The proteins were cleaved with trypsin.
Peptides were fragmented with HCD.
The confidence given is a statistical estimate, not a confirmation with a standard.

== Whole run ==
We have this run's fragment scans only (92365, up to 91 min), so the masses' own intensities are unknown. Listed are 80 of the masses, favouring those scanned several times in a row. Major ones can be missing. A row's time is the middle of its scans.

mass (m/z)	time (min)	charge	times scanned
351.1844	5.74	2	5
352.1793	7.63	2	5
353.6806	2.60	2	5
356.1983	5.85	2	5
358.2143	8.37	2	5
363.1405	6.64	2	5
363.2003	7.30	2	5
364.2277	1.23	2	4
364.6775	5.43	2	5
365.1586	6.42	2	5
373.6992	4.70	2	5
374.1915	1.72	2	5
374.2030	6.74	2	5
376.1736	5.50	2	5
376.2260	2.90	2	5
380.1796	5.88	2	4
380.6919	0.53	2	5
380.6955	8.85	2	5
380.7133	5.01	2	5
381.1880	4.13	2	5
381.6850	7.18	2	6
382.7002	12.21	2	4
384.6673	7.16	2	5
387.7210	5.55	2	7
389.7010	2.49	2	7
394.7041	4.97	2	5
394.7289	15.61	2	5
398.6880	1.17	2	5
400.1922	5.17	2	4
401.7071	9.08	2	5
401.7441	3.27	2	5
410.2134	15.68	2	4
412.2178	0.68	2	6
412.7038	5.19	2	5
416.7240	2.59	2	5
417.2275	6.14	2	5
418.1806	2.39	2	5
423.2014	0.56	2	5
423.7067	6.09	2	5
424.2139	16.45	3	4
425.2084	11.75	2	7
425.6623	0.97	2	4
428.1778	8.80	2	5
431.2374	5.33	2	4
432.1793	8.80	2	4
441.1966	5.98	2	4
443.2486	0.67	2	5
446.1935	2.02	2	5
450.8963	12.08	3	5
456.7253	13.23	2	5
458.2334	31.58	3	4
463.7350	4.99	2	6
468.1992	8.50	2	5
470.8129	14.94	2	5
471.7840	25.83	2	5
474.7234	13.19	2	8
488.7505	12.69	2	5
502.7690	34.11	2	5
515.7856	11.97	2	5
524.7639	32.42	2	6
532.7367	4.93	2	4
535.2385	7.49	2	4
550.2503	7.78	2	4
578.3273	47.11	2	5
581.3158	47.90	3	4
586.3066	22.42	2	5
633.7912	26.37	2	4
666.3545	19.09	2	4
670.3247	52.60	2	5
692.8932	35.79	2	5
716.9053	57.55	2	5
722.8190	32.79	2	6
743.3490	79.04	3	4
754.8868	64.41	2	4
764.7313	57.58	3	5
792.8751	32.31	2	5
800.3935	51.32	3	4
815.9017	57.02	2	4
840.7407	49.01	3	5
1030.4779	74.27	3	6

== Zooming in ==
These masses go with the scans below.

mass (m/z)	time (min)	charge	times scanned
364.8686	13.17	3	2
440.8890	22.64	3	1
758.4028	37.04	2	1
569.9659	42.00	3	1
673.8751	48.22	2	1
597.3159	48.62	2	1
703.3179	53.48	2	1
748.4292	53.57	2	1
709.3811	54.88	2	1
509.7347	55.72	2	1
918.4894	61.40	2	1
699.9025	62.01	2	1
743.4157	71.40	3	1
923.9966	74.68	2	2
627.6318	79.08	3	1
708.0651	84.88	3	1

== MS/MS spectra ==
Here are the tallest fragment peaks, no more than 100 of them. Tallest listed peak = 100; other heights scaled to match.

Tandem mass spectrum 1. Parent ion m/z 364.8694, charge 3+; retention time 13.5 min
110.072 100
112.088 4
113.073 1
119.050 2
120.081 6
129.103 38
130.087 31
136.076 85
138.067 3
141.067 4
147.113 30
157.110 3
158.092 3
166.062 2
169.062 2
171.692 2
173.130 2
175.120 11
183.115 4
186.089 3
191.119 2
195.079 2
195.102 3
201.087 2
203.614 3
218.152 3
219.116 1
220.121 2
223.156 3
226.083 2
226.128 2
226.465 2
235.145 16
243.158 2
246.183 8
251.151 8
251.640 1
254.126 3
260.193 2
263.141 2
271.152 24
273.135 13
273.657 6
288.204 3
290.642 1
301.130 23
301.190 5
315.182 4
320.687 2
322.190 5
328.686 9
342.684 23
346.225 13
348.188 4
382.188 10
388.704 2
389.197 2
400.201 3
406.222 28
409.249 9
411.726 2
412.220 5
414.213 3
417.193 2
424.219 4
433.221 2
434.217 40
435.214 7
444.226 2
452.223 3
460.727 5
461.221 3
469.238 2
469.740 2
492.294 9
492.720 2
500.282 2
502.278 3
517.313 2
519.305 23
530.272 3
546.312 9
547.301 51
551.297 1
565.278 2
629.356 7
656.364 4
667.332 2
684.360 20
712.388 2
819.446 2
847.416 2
Fragment assignments: imm. H 110.072, imm. R-NH3 112.088, y_1-H2O 129.103, y_1-NH3 130.087, imm. Y 136.076, y_1 147.113, int(LH-CO) 223.156, int(YV-CO) 235.145, a_2 243.158, y_2 246.183, int(LH) 251.151, b_2-NH3 254.126, int(YV) 263.141, b_2 271.152, int(HY-CO) 273.135, y_4 2+ 273.657, int(HY) 301.130, b_5 2+ 342.684, int(HYV) 400.201, a_3 406.222, y_3 409.249, y_6 2+ 411.726, int(YLH) 414.213, b_3-NH3 417.193, b_6 2+ 424.219, b_3 434.217, a_4 519.305, b_4-NH3 530.272, y_4 546.312, b_4 547.301, a_5 656.364, b_5-NH3 667.332, b_5 684.360, b_6 847.416
First choice: RNYLHYVK (confident, 99%)

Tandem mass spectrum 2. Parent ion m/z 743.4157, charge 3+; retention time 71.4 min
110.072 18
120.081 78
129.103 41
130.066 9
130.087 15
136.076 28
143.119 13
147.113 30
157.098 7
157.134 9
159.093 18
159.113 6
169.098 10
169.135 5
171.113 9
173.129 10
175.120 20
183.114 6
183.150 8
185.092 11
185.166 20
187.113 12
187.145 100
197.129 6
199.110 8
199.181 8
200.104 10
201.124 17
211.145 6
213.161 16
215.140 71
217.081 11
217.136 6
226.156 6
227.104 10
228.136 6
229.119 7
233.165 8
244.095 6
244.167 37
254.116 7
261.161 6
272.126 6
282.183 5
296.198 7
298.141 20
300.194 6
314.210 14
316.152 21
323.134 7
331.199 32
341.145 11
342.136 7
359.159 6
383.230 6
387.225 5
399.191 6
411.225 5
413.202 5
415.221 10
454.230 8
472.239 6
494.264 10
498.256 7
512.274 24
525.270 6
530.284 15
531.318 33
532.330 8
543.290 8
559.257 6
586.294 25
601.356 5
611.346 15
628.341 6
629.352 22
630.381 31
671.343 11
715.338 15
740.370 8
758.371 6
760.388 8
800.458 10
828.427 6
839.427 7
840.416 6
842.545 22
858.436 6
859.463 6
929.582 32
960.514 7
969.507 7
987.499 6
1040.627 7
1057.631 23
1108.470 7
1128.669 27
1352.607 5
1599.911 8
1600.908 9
Fragment assignments: y_1-H2O 129.103, y_1-NH3 130.087, y_1 147.113, y_3-H2O 2+ 157.098, int(SI-CO) 173.129, int(SI-H2O) 183.114, int(PS) 185.092, int(IV-CO) 185.166, a_2 187.145, b_2-H2O 197.129, int(AQ) 200.104, int(SI) 201.124, int(IV) 213.161, b_2 215.140, int(SE) 217.081, y_2-H2O 226.156, int(EV) 229.119, y_2 244.167, int(PSS-H2O) 254.116, int(PSS) 272.126, int(IVS-H2O) 282.183, b_3-H2O 296.198, int(VSE-H2O) 298.141, int(IVS) 300.194, b_3 314.210, int(VSE) 316.152, y_3 331.199, int(PSSS) 359.159, b_4-H2O 383.230, int(VSIS) 387.225, int(SEVP) 413.202, int(VSEV) 415.221, int(PSSSI) 472.239, b_5-H2O 512.274, b_5 530.284, y_5 531.318, a_6 601.356, b_6-H2O 611.346, b_6 629.352, y_6 630.381, y_16 2+ 800.458, y_8 842.545, y_9 929.582, b_10-H2O 969.507, b_10 987.499, y_10 1057.631, y_11 1128.669, y_16 1599.911, y_16 isotope 1600.908
First choice: TIVSEVPSSSIAQSVLVSISPK (confident, 99%)

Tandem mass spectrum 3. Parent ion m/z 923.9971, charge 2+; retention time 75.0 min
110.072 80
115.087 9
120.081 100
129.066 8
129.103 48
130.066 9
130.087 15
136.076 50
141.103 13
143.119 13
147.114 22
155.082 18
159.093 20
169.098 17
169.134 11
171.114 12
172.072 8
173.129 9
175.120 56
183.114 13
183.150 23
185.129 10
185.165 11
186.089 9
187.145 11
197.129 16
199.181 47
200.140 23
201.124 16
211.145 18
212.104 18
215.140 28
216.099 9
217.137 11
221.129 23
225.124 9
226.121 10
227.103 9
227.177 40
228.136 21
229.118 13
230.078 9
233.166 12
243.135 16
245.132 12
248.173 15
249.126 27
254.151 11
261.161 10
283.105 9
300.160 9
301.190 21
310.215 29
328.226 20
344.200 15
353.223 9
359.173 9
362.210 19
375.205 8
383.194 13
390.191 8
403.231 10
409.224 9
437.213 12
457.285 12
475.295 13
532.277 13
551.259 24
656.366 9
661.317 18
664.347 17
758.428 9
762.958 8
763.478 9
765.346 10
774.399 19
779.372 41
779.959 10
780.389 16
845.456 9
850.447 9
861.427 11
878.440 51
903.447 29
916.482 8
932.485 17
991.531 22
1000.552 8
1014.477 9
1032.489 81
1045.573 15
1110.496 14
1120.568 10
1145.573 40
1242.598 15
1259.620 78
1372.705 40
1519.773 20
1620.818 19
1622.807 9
Fragment assignments: imm. F 120.081, y_1 175.120, a_2 199.181, b_2 227.177, b_3-H2O 310.215, b_3 328.226, int(LTF-H2O) 344.200, int(LTF) 362.210, int(FLN) 375.205, y_3 403.231, b_4-H2O 457.285, b_4 475.295, y_4 532.277, y_5 661.317, y_6 774.399, y_7 903.447, y_8-H2O 1014.477, y_8 1032.489, y_9 1145.573, y_10-NH3 1242.598, y_10 1259.620, y_11 1372.705, y_12 1519.773, y_13 1620.818
First choice: ILTFLNIEEIEEVER (confident, 99%)

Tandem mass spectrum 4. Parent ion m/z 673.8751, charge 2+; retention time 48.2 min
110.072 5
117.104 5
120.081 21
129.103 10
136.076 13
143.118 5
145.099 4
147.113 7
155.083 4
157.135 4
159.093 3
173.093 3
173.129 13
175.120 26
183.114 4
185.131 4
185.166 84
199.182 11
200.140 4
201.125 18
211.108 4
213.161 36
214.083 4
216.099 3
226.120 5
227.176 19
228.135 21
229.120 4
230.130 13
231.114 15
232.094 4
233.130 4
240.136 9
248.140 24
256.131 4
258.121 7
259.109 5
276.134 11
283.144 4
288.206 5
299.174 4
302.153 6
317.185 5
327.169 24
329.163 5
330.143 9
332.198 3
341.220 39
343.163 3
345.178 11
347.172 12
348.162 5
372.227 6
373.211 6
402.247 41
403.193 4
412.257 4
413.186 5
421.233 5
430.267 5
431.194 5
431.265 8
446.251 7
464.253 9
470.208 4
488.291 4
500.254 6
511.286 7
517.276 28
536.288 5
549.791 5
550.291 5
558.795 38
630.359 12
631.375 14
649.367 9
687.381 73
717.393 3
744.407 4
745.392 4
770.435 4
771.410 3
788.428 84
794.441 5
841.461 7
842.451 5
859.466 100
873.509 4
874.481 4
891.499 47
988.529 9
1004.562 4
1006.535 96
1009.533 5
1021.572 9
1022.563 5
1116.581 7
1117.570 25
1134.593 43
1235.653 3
Fragment assignments: imm. F 120.081, int(AT-CO) 145.099, int(AT-H2O) 155.083, int(AT) 173.093, y_1 175.120, a_2 185.166, int(VQ-CO) 200.140, int(ID-CO) 201.125, b_2 213.161, int(VQ) 228.135, int(ID) 229.120, int(QF-CO) 248.140, int(QF) 276.134, y_2 288.206, b_3 341.220, int(IDN) 343.163, int(QFA) 347.172, y_3 402.247, y_8-H2O 2+ 421.233, b_4 488.291, y_4 517.276, y_10-H2O 2+ 558.795, y_5 630.359, y_6 687.381, b_7 717.393, y_7-NH3 771.410, y_7 788.428, y_8-H2O 841.461, y_8 859.466, y_9-H2O 988.529, y_9 1006.535, y_10-H2O 1116.581, y_10-NH3 1117.570, y_10 1134.593
First choice: LVQFATGIDNIR (confident, 99%)

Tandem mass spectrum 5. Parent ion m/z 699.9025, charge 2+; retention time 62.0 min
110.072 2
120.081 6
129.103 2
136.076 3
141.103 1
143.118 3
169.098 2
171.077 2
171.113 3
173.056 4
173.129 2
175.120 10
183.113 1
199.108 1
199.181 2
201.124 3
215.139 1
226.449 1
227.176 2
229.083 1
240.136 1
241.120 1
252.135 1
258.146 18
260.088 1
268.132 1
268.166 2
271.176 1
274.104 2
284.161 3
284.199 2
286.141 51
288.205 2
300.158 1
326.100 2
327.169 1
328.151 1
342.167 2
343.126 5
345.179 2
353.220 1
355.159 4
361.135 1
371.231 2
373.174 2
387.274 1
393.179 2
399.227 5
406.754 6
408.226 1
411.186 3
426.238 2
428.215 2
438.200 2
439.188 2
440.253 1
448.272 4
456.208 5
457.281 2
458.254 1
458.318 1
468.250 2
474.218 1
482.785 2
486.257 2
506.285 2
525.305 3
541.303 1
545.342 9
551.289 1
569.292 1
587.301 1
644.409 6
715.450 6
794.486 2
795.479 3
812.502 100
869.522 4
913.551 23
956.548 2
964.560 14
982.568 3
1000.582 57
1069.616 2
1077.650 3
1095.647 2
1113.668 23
Fragment assignments: int(PA-CO) 141.103, int(GI-CO) 143.118, int(PA) 169.098, int(GI) 171.113, b_2 173.056, int(LS-CO) 173.129, y_1 175.120, int(LS-H2O) 183.113, int(TP) 199.108, int(IL-CO) 199.181, int(LS) 201.124, int(IL) 227.176, a_3 258.146, b_3-H2O 268.132, int(PAV) 268.166, y_2-NH3 271.176, int(GIL) 284.199, b_3 286.141, y_2 288.205, a_4 371.231, y_3 387.274, b_4 399.227, y_8 2+ 406.754, int(PAVSA) 426.238, y_9-H2O 2+ 448.272, y_9 2+ 457.281, b_5-H2O 468.250, b_5 486.257, int(PAVSAV) 525.305, y_5 545.342, b_6-H2O 569.292, b_6 587.301, y_6 644.409, y_7 715.450, y_8-H2O 794.486, y_8-NH3 795.479, y_8 812.502, y_9 913.551, y_10-H2O 982.568, y_10 1000.582, y_11-H2O 1095.647, y_11 1113.668
First choice: DGILSTPAVSAVIR (confident, 99%)

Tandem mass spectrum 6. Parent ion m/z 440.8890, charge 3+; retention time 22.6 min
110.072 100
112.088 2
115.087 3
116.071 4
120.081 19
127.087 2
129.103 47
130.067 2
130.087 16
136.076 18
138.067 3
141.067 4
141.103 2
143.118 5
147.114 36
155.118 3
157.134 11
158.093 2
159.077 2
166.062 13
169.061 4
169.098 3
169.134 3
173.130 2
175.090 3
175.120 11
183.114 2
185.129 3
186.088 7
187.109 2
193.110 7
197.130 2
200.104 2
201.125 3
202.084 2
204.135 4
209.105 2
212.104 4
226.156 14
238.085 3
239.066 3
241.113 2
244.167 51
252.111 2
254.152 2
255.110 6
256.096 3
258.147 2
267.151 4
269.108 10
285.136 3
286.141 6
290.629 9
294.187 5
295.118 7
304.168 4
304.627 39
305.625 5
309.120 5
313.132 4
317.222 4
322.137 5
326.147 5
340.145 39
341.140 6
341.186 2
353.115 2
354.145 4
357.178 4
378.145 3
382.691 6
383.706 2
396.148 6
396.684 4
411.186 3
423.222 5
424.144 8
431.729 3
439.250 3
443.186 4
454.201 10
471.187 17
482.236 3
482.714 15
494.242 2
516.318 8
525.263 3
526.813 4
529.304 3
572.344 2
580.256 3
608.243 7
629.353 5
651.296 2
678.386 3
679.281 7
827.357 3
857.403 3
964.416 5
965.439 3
Fragment assignments: imm. H 110.072, y_1-H2O 129.103, y_1-NH3 130.087, y_1 147.114, int(AI-CO) 157.134, int(AI) 185.129, int(HA) 209.105, y_2-H2O 226.156, a_2 241.113, y_2 244.167, b_2 269.108, int(IDG) 286.141, b_5 2+ 304.627, b_3-H2O 322.137, b_3 340.145, int(AIDG) 357.178, b_7 2+ 396.684, int(AMHA) 411.186, b_8 2+ 454.201, b_4 471.187, b_9 2+ 482.714, y_5 529.304, b_5 608.243, b_6 679.281, b_9 964.416
First choice: HMAMHAIDGIPK (confident, 99%)

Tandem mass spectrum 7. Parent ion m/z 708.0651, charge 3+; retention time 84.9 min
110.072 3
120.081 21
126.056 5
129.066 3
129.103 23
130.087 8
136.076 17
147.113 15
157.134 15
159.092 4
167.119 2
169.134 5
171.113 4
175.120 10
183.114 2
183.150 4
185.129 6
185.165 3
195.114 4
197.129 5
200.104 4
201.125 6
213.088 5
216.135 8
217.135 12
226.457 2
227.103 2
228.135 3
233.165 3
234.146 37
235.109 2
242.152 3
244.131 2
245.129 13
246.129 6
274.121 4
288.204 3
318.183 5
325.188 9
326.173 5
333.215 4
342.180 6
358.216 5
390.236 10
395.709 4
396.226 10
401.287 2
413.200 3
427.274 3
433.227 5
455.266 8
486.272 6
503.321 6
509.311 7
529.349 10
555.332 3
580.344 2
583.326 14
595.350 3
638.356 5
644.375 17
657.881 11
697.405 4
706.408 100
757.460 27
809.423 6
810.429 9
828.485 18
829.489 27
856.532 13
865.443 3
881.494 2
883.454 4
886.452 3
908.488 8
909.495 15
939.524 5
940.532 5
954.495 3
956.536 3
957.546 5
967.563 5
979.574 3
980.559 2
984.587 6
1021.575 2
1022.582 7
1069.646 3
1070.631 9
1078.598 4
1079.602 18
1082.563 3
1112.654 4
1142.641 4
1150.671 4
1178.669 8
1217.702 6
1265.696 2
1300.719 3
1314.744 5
Fragment assignments: a_2 157.134, b_2-H2O 167.119, y_1 175.120, b_2 185.129, y_2 288.204, y_3 401.287, b_5 509.311, y_4 529.349, b_6 580.344, y_5 644.375, y_6 757.460, y_7 856.532, b_9 909.495, y_8-NH3 967.563, y_8 984.587, y_10 1112.654, y_12 1300.719
First choice: AIPVQAIESTGAQVLDQILR (confident, 99%)

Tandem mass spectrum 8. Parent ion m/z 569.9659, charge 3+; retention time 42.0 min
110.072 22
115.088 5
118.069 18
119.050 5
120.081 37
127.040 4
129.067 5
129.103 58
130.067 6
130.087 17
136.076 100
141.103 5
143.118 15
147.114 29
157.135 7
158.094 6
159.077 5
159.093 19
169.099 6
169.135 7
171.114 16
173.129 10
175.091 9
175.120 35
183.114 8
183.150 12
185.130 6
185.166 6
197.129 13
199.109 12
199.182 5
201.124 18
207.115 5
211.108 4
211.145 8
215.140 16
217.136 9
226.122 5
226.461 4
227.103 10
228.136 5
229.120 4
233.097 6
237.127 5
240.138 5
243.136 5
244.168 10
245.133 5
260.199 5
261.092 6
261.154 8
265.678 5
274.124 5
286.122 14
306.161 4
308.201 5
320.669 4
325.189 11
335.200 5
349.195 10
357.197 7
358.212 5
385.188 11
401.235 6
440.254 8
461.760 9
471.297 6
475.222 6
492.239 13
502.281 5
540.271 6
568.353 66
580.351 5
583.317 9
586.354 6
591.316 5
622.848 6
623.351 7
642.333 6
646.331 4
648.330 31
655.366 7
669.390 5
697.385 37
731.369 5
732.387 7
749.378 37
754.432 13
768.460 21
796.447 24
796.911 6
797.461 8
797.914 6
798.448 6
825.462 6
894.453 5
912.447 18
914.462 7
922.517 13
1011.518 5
Fragment assignments: imm. Y 136.076, y_1-NH3 158.094, imm. W 159.093, y_1 175.120, b_3 2+ 201.124, a_2 217.136, b_2 245.133, y_2 306.161, b_6 2+ 349.195, b_3 401.235, y_3-NH3 475.222, y_3 492.239, y_4 591.316, y_5 648.330, a_6 669.390, b_6 697.385, y_6-H2O 731.369, y_12 2+ 732.387, y_6 749.378, a_7 768.460, b_7 796.447, y_13 2+ 797.914, y_7 912.447, y_8 1011.518
First choice: IMRPAQVYTGVWMR (confident, 99%)

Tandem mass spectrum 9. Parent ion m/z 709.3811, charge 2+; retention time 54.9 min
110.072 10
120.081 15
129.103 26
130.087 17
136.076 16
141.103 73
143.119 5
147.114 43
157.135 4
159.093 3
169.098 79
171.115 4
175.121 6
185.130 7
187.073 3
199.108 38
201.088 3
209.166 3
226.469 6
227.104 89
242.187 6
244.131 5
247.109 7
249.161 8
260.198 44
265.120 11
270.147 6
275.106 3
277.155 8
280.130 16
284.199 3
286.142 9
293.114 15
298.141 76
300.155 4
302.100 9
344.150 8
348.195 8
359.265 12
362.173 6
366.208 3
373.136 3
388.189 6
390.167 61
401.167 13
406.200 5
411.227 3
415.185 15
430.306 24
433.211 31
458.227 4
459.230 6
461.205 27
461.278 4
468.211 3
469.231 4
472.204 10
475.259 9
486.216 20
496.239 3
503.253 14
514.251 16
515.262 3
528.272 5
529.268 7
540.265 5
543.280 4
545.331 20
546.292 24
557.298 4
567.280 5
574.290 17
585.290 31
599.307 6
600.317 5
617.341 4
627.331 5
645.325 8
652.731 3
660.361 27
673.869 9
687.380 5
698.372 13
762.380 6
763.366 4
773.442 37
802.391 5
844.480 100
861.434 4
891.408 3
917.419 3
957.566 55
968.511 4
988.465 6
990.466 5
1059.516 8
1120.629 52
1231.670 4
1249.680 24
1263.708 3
Fragment assignments: y_1-H2O 129.103, y_1-NH3 130.087, imm. Y 136.076, a_2 141.103, int(AV-CO) 143.119, y_1 147.114, int(LA-CO) 157.135, b_2 169.098, int(AV) 171.115, int(LA) 185.130, int(DA) 187.073, int(PE-CO) 199.108, int(PE) 227.104, y_2-H2O 242.187, int(YL-CO) 249.161, y_2 260.198, int(EY-CO) 265.120, a_3 270.147, int(EY-H2O) 275.106, int(YL) 277.155, b_3-H2O 280.130, int(AVI) 284.199, int(DAV) 286.142, int(EY) 293.114, b_3 298.141, int(ALD) 300.155, int(DDA) 302.100, int(LDD) 344.150, int(YLA) 348.195, y_3 359.265, int(EYL-H2O) 388.189, int(PEY) 390.167, int(DDAV) 401.167, int(EYL) 406.200, int(ALDD) 415.185, y_4 430.306, a_4 433.211, b_4 461.205, int(YLAL) 461.278, int(PEYL) 503.253, y_5 545.331, a_5 546.292, b_5 574.290, b_6 645.325, y_6 660.361, y_12 2+ 673.869, y_7 773.442, y_8 844.480, y_9 957.566, b_9 988.465, y_10 1120.629, y_11-H2O 1231.670, y_11 1249.680
First choice: APEYLALDDAVIK (confident, 99%)

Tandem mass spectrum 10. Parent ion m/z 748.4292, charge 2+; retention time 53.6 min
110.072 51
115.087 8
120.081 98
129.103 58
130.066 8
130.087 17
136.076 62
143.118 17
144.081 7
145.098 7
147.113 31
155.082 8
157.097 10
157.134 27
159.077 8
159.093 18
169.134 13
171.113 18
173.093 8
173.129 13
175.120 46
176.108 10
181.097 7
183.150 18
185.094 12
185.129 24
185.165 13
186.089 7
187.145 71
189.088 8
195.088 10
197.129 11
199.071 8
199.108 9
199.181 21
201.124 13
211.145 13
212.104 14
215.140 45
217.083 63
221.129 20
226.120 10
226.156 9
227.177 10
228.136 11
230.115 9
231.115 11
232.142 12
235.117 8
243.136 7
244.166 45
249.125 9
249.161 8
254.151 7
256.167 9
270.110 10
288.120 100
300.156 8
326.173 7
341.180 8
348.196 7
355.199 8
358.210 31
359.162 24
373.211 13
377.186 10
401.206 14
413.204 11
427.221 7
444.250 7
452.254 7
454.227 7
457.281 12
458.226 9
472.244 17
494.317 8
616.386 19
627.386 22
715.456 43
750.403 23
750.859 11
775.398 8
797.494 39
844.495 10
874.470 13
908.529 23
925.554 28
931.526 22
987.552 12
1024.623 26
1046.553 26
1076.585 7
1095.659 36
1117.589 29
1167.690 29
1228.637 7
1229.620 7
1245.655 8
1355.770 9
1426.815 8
Fragment assignments: y_1-H2O 129.103, y_1-NH3 130.087, y_1 147.113, a_2 189.088, b_2-H2O 199.071, b_2 217.083, y_2-H2O 226.156, int(GLG) 228.136, y_2 244.166, int(AIA) 256.167, b_3-H2O 270.110, b_3 288.120, int(DAI) 300.156, y_3-NH3 341.180, y_3 358.210, a_4 373.211, b_4 401.206, a_5 444.250, b_5-H2O 454.227, y_4 457.281, b_5 472.244, y_6 627.386, y_8 797.494, y_9-NH3 908.529, y_9 925.554, y_10 1024.623, y_11 1095.659
First choice: TDAIAVQGLGLVNPK (confident, 99%)

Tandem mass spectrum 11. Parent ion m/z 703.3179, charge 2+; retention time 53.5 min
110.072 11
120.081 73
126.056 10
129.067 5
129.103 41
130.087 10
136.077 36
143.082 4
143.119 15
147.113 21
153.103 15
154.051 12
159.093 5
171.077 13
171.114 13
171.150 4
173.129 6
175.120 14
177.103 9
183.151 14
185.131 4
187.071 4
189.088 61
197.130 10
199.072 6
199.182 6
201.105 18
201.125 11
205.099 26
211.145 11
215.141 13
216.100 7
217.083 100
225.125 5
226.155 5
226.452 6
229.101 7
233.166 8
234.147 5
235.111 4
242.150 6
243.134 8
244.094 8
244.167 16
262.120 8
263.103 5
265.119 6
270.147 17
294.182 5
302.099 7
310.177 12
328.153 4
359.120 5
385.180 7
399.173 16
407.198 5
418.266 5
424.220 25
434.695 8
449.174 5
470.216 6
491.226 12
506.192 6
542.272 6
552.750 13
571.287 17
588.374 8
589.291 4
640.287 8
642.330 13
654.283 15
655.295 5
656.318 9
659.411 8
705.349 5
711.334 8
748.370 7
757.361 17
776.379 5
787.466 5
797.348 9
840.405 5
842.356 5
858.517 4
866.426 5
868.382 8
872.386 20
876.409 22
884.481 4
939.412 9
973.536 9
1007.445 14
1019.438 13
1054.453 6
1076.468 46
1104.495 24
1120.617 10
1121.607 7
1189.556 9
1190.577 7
Fragment assignments: imm. F 120.081, y_1-H2O 129.103, y_1-NH3 130.087, imm. Y 136.077, y_1 147.113, a_2 189.088, b_2-H2O 199.072, b_2 217.083, int(DDA) 302.099, y_2 310.177, y_3-NH3 407.198, y_3 424.220, y_4 571.287, y_5 642.330, y_6 757.361, y_7 872.386, y_8 1019.438, y_9 1076.468, y_10 1189.556
First choice: SELGFDDAFNYK (confident, 99%)

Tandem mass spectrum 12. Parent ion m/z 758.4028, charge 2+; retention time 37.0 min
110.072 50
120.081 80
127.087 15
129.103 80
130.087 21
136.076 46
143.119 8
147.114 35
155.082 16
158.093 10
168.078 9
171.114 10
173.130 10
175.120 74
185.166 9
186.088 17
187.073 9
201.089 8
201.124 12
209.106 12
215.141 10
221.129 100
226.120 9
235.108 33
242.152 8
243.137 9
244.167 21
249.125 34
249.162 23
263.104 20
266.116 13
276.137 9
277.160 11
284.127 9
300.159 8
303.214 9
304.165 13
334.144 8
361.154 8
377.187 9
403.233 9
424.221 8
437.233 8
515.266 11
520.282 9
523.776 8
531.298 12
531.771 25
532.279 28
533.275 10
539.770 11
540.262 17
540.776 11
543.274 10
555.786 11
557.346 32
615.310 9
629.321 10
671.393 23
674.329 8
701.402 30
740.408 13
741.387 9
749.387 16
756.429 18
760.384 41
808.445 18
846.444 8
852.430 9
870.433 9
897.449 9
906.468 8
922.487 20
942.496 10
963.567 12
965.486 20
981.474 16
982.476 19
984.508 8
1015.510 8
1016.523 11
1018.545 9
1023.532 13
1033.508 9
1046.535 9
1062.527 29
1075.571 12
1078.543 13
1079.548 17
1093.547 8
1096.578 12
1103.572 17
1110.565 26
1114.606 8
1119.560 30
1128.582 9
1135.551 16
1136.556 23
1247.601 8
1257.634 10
Fragment assignments: y_1-NH3 158.093, y_1 175.120, b_2 201.089, b_3 300.159, y_2 303.214, y_4-H2O 515.266, y_4 533.275, y_10-H2O 2+ 543.274, prec-H2O 2+ 749.387, y_7 846.444, y_8-NH3 942.496, y_9 1016.523, y_10 1103.572
First choice: EAVLSGIALEDDKR (unlikely, 35%)

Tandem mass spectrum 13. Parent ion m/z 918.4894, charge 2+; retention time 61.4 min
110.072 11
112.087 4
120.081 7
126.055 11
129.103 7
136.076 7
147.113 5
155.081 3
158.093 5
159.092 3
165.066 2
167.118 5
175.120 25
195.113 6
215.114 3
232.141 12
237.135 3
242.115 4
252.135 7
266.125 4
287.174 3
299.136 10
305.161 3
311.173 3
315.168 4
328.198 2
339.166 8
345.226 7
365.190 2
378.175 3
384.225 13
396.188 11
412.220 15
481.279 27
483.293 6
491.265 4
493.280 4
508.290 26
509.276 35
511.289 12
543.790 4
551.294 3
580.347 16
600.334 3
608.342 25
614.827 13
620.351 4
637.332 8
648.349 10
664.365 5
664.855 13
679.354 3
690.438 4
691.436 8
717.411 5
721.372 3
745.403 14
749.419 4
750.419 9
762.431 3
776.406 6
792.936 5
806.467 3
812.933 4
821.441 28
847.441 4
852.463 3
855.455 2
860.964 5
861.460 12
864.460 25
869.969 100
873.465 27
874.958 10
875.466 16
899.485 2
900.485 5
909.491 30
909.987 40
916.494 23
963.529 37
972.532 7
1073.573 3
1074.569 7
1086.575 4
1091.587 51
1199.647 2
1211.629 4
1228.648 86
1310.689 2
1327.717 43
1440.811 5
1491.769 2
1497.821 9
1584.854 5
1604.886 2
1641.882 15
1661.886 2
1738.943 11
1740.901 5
Fragment assignments: imm. H 110.072, imm. R-NH3 112.087, imm. Y 136.076, int(PG) 155.081, y_1-NH3 158.093, a_2 167.118, y_1 175.120, b_2 195.113, y_2-NH3 215.114, y_2 232.141, int(VH) 237.135, int(PGS) 242.115, b_3 252.135, int(HQ) 266.125, int(PGSG) 299.136, a_4 311.173, int(GSGI) 315.168, y_3-NH3 328.198, b_4 339.166, y_3 345.226, b_5-H2O 378.175, b_5 396.188, int(PGSGI) 412.220, a_6 481.279, b_6-H2O 491.265, y_4 508.290, b_6 509.276, int(PGSGIV) 511.289, b_11 2+ 543.790, a_7 580.347, b_12 2+ 600.334, b_7 608.342, y_10 2+ 614.827, y_5 637.332, y_11 2+ 664.365, b_13 2+ 664.855, a_8 717.411, b_8 745.403, y_13 2+ 749.419, y_6 750.419, y_14 2+ 792.936, y_15-NH3 2+ 812.933, y_15 2+ 821.441, y_7-NH3 847.441, b_9-H2O 855.455, y_16-H2O 2+ 860.964, y_16-NH3 2+ 861.460, y_7 864.460, y_16 2+ 869.969, b_9 873.465, prec-H2O 2+ 909.491, prec-NH3 2+ 909.987, y_8 963.529, b_10 972.532, y_9-H2O 1073.573, y_9-NH3 1074.569, b_11 1086.575, y_9 1091.587, b_12 1199.647, y_10-NH3 1211.629, y_10 1228.648, b_13-H2O 1310.689, y_11 1327.717, y_12 1440.811, b_14 1491.769, y_13 1497.821, y_14 1584.854, y_15 1641.882, b_16 1661.886, y_16 1738.943
First choice: PPGSGIVHQVNLEYLGR (confident, 99%)

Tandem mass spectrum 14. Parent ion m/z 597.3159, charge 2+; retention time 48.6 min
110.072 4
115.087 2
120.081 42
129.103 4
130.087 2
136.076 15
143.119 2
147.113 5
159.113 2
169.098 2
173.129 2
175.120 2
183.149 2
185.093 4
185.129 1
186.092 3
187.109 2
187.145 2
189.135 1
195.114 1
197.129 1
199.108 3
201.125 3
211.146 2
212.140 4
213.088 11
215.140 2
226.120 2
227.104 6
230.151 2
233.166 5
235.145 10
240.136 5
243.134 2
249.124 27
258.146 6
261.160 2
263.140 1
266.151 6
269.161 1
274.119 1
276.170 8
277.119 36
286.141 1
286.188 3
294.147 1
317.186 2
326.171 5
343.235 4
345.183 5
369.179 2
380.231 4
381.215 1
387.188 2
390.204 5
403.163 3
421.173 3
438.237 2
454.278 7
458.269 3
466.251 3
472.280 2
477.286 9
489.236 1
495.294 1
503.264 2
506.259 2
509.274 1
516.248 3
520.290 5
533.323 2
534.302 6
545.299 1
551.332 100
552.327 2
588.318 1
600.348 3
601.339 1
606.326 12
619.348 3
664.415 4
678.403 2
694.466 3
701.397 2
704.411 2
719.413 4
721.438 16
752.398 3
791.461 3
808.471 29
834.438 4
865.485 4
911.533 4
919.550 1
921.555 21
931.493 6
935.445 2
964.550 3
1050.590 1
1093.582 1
Fragment assignments: imm. F 120.081, y_1-H2O 129.103, y_1-NH3 130.087, imm. Y 136.076, y_1 147.113, a_2 235.145, b_2 263.140, y_4 438.237, y_9 2+ 466.251, y_5 509.274, y_6 606.326, y_7-H2O 701.397, y_7 719.413, y_8 834.438, y_9 931.493
First choice: YVPDLPAFGSK (confident, 98%)

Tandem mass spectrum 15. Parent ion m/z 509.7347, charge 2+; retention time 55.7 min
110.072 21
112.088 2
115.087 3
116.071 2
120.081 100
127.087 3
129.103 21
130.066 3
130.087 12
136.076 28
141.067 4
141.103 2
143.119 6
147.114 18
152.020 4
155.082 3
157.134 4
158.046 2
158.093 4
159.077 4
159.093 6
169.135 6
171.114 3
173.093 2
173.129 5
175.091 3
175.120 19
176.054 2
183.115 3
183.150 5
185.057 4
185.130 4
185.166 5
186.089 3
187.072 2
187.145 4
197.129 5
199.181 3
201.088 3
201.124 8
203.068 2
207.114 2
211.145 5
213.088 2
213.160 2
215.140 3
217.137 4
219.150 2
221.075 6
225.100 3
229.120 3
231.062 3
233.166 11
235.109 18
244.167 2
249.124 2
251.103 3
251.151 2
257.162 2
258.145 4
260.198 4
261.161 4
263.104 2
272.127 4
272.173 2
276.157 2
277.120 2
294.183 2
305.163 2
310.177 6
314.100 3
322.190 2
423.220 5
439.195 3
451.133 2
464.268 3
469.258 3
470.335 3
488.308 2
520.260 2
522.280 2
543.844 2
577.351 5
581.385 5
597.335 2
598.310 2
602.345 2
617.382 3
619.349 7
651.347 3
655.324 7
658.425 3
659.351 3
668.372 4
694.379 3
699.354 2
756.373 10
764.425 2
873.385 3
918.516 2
Fragment assignments: imm. R-NH3 112.088, imm. F 120.081, y_1-NH3 158.093, y_1 175.120, a_2 235.109, b_2 263.104, y_2-NH3 305.163, y_2 322.190, y_3 469.258, y_5 655.324, y_6 756.373
First choice: DFTGEFFR (probable, 85%)

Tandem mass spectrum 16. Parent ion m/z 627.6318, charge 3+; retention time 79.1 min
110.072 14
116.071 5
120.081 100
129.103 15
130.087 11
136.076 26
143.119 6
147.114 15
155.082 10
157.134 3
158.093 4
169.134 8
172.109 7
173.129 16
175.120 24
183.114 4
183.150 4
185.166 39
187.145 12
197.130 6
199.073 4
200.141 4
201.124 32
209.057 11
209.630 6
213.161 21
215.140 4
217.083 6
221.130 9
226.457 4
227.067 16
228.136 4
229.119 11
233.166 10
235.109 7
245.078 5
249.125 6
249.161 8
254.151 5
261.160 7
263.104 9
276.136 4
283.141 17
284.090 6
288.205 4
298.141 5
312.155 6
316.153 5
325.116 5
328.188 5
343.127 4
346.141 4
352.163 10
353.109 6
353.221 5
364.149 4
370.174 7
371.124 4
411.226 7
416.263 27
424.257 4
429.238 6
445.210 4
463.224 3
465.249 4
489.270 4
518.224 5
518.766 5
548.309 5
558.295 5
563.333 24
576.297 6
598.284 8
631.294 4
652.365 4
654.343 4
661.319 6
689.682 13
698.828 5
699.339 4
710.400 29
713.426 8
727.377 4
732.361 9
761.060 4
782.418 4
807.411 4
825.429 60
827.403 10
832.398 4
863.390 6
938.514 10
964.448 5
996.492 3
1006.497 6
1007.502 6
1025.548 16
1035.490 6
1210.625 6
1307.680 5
Fragment assignments: nothing assigned
First choice: none found
Part of the spectrum fits: IVDTFPGQSIDFFGALR/3 at m/z 628.33, with y_1 175.120, b_2 213.161, y_2 288.205, b_3 328.188, y_4 416.263, y_5 563.333, y_6 710.400, y_7 825.429, y_8 938.514, y_9 1025.548, y_11 1210.625, y_12 1307.680

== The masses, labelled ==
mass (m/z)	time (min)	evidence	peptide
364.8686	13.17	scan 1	RNYLHYVK
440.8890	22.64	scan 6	HMAMHAIDGIPK
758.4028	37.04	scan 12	EAVLSGIALEDDKR (only a guess)
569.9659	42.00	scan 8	IMRPAQVYTGVWMR
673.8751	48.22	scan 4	LVQFATGIDNIR
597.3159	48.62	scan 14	YVPDLPAFGSK
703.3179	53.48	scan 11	SELGFDDAFNYK
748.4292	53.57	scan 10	TDAIAVQGLGLVNPK
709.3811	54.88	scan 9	APEYLALDDAVIK
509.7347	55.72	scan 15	DFTGEFFR
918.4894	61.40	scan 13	PPGSGIVHQVNLEYLGR
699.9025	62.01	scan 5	DGILSTPAVSAVIR
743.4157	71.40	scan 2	TIVSEVPSSSIAQSVLVSISPK
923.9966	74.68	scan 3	ILTFLNIEEIEEVER
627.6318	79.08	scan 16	not assigned
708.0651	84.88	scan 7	AIPVQAIESTGAQVLDQILR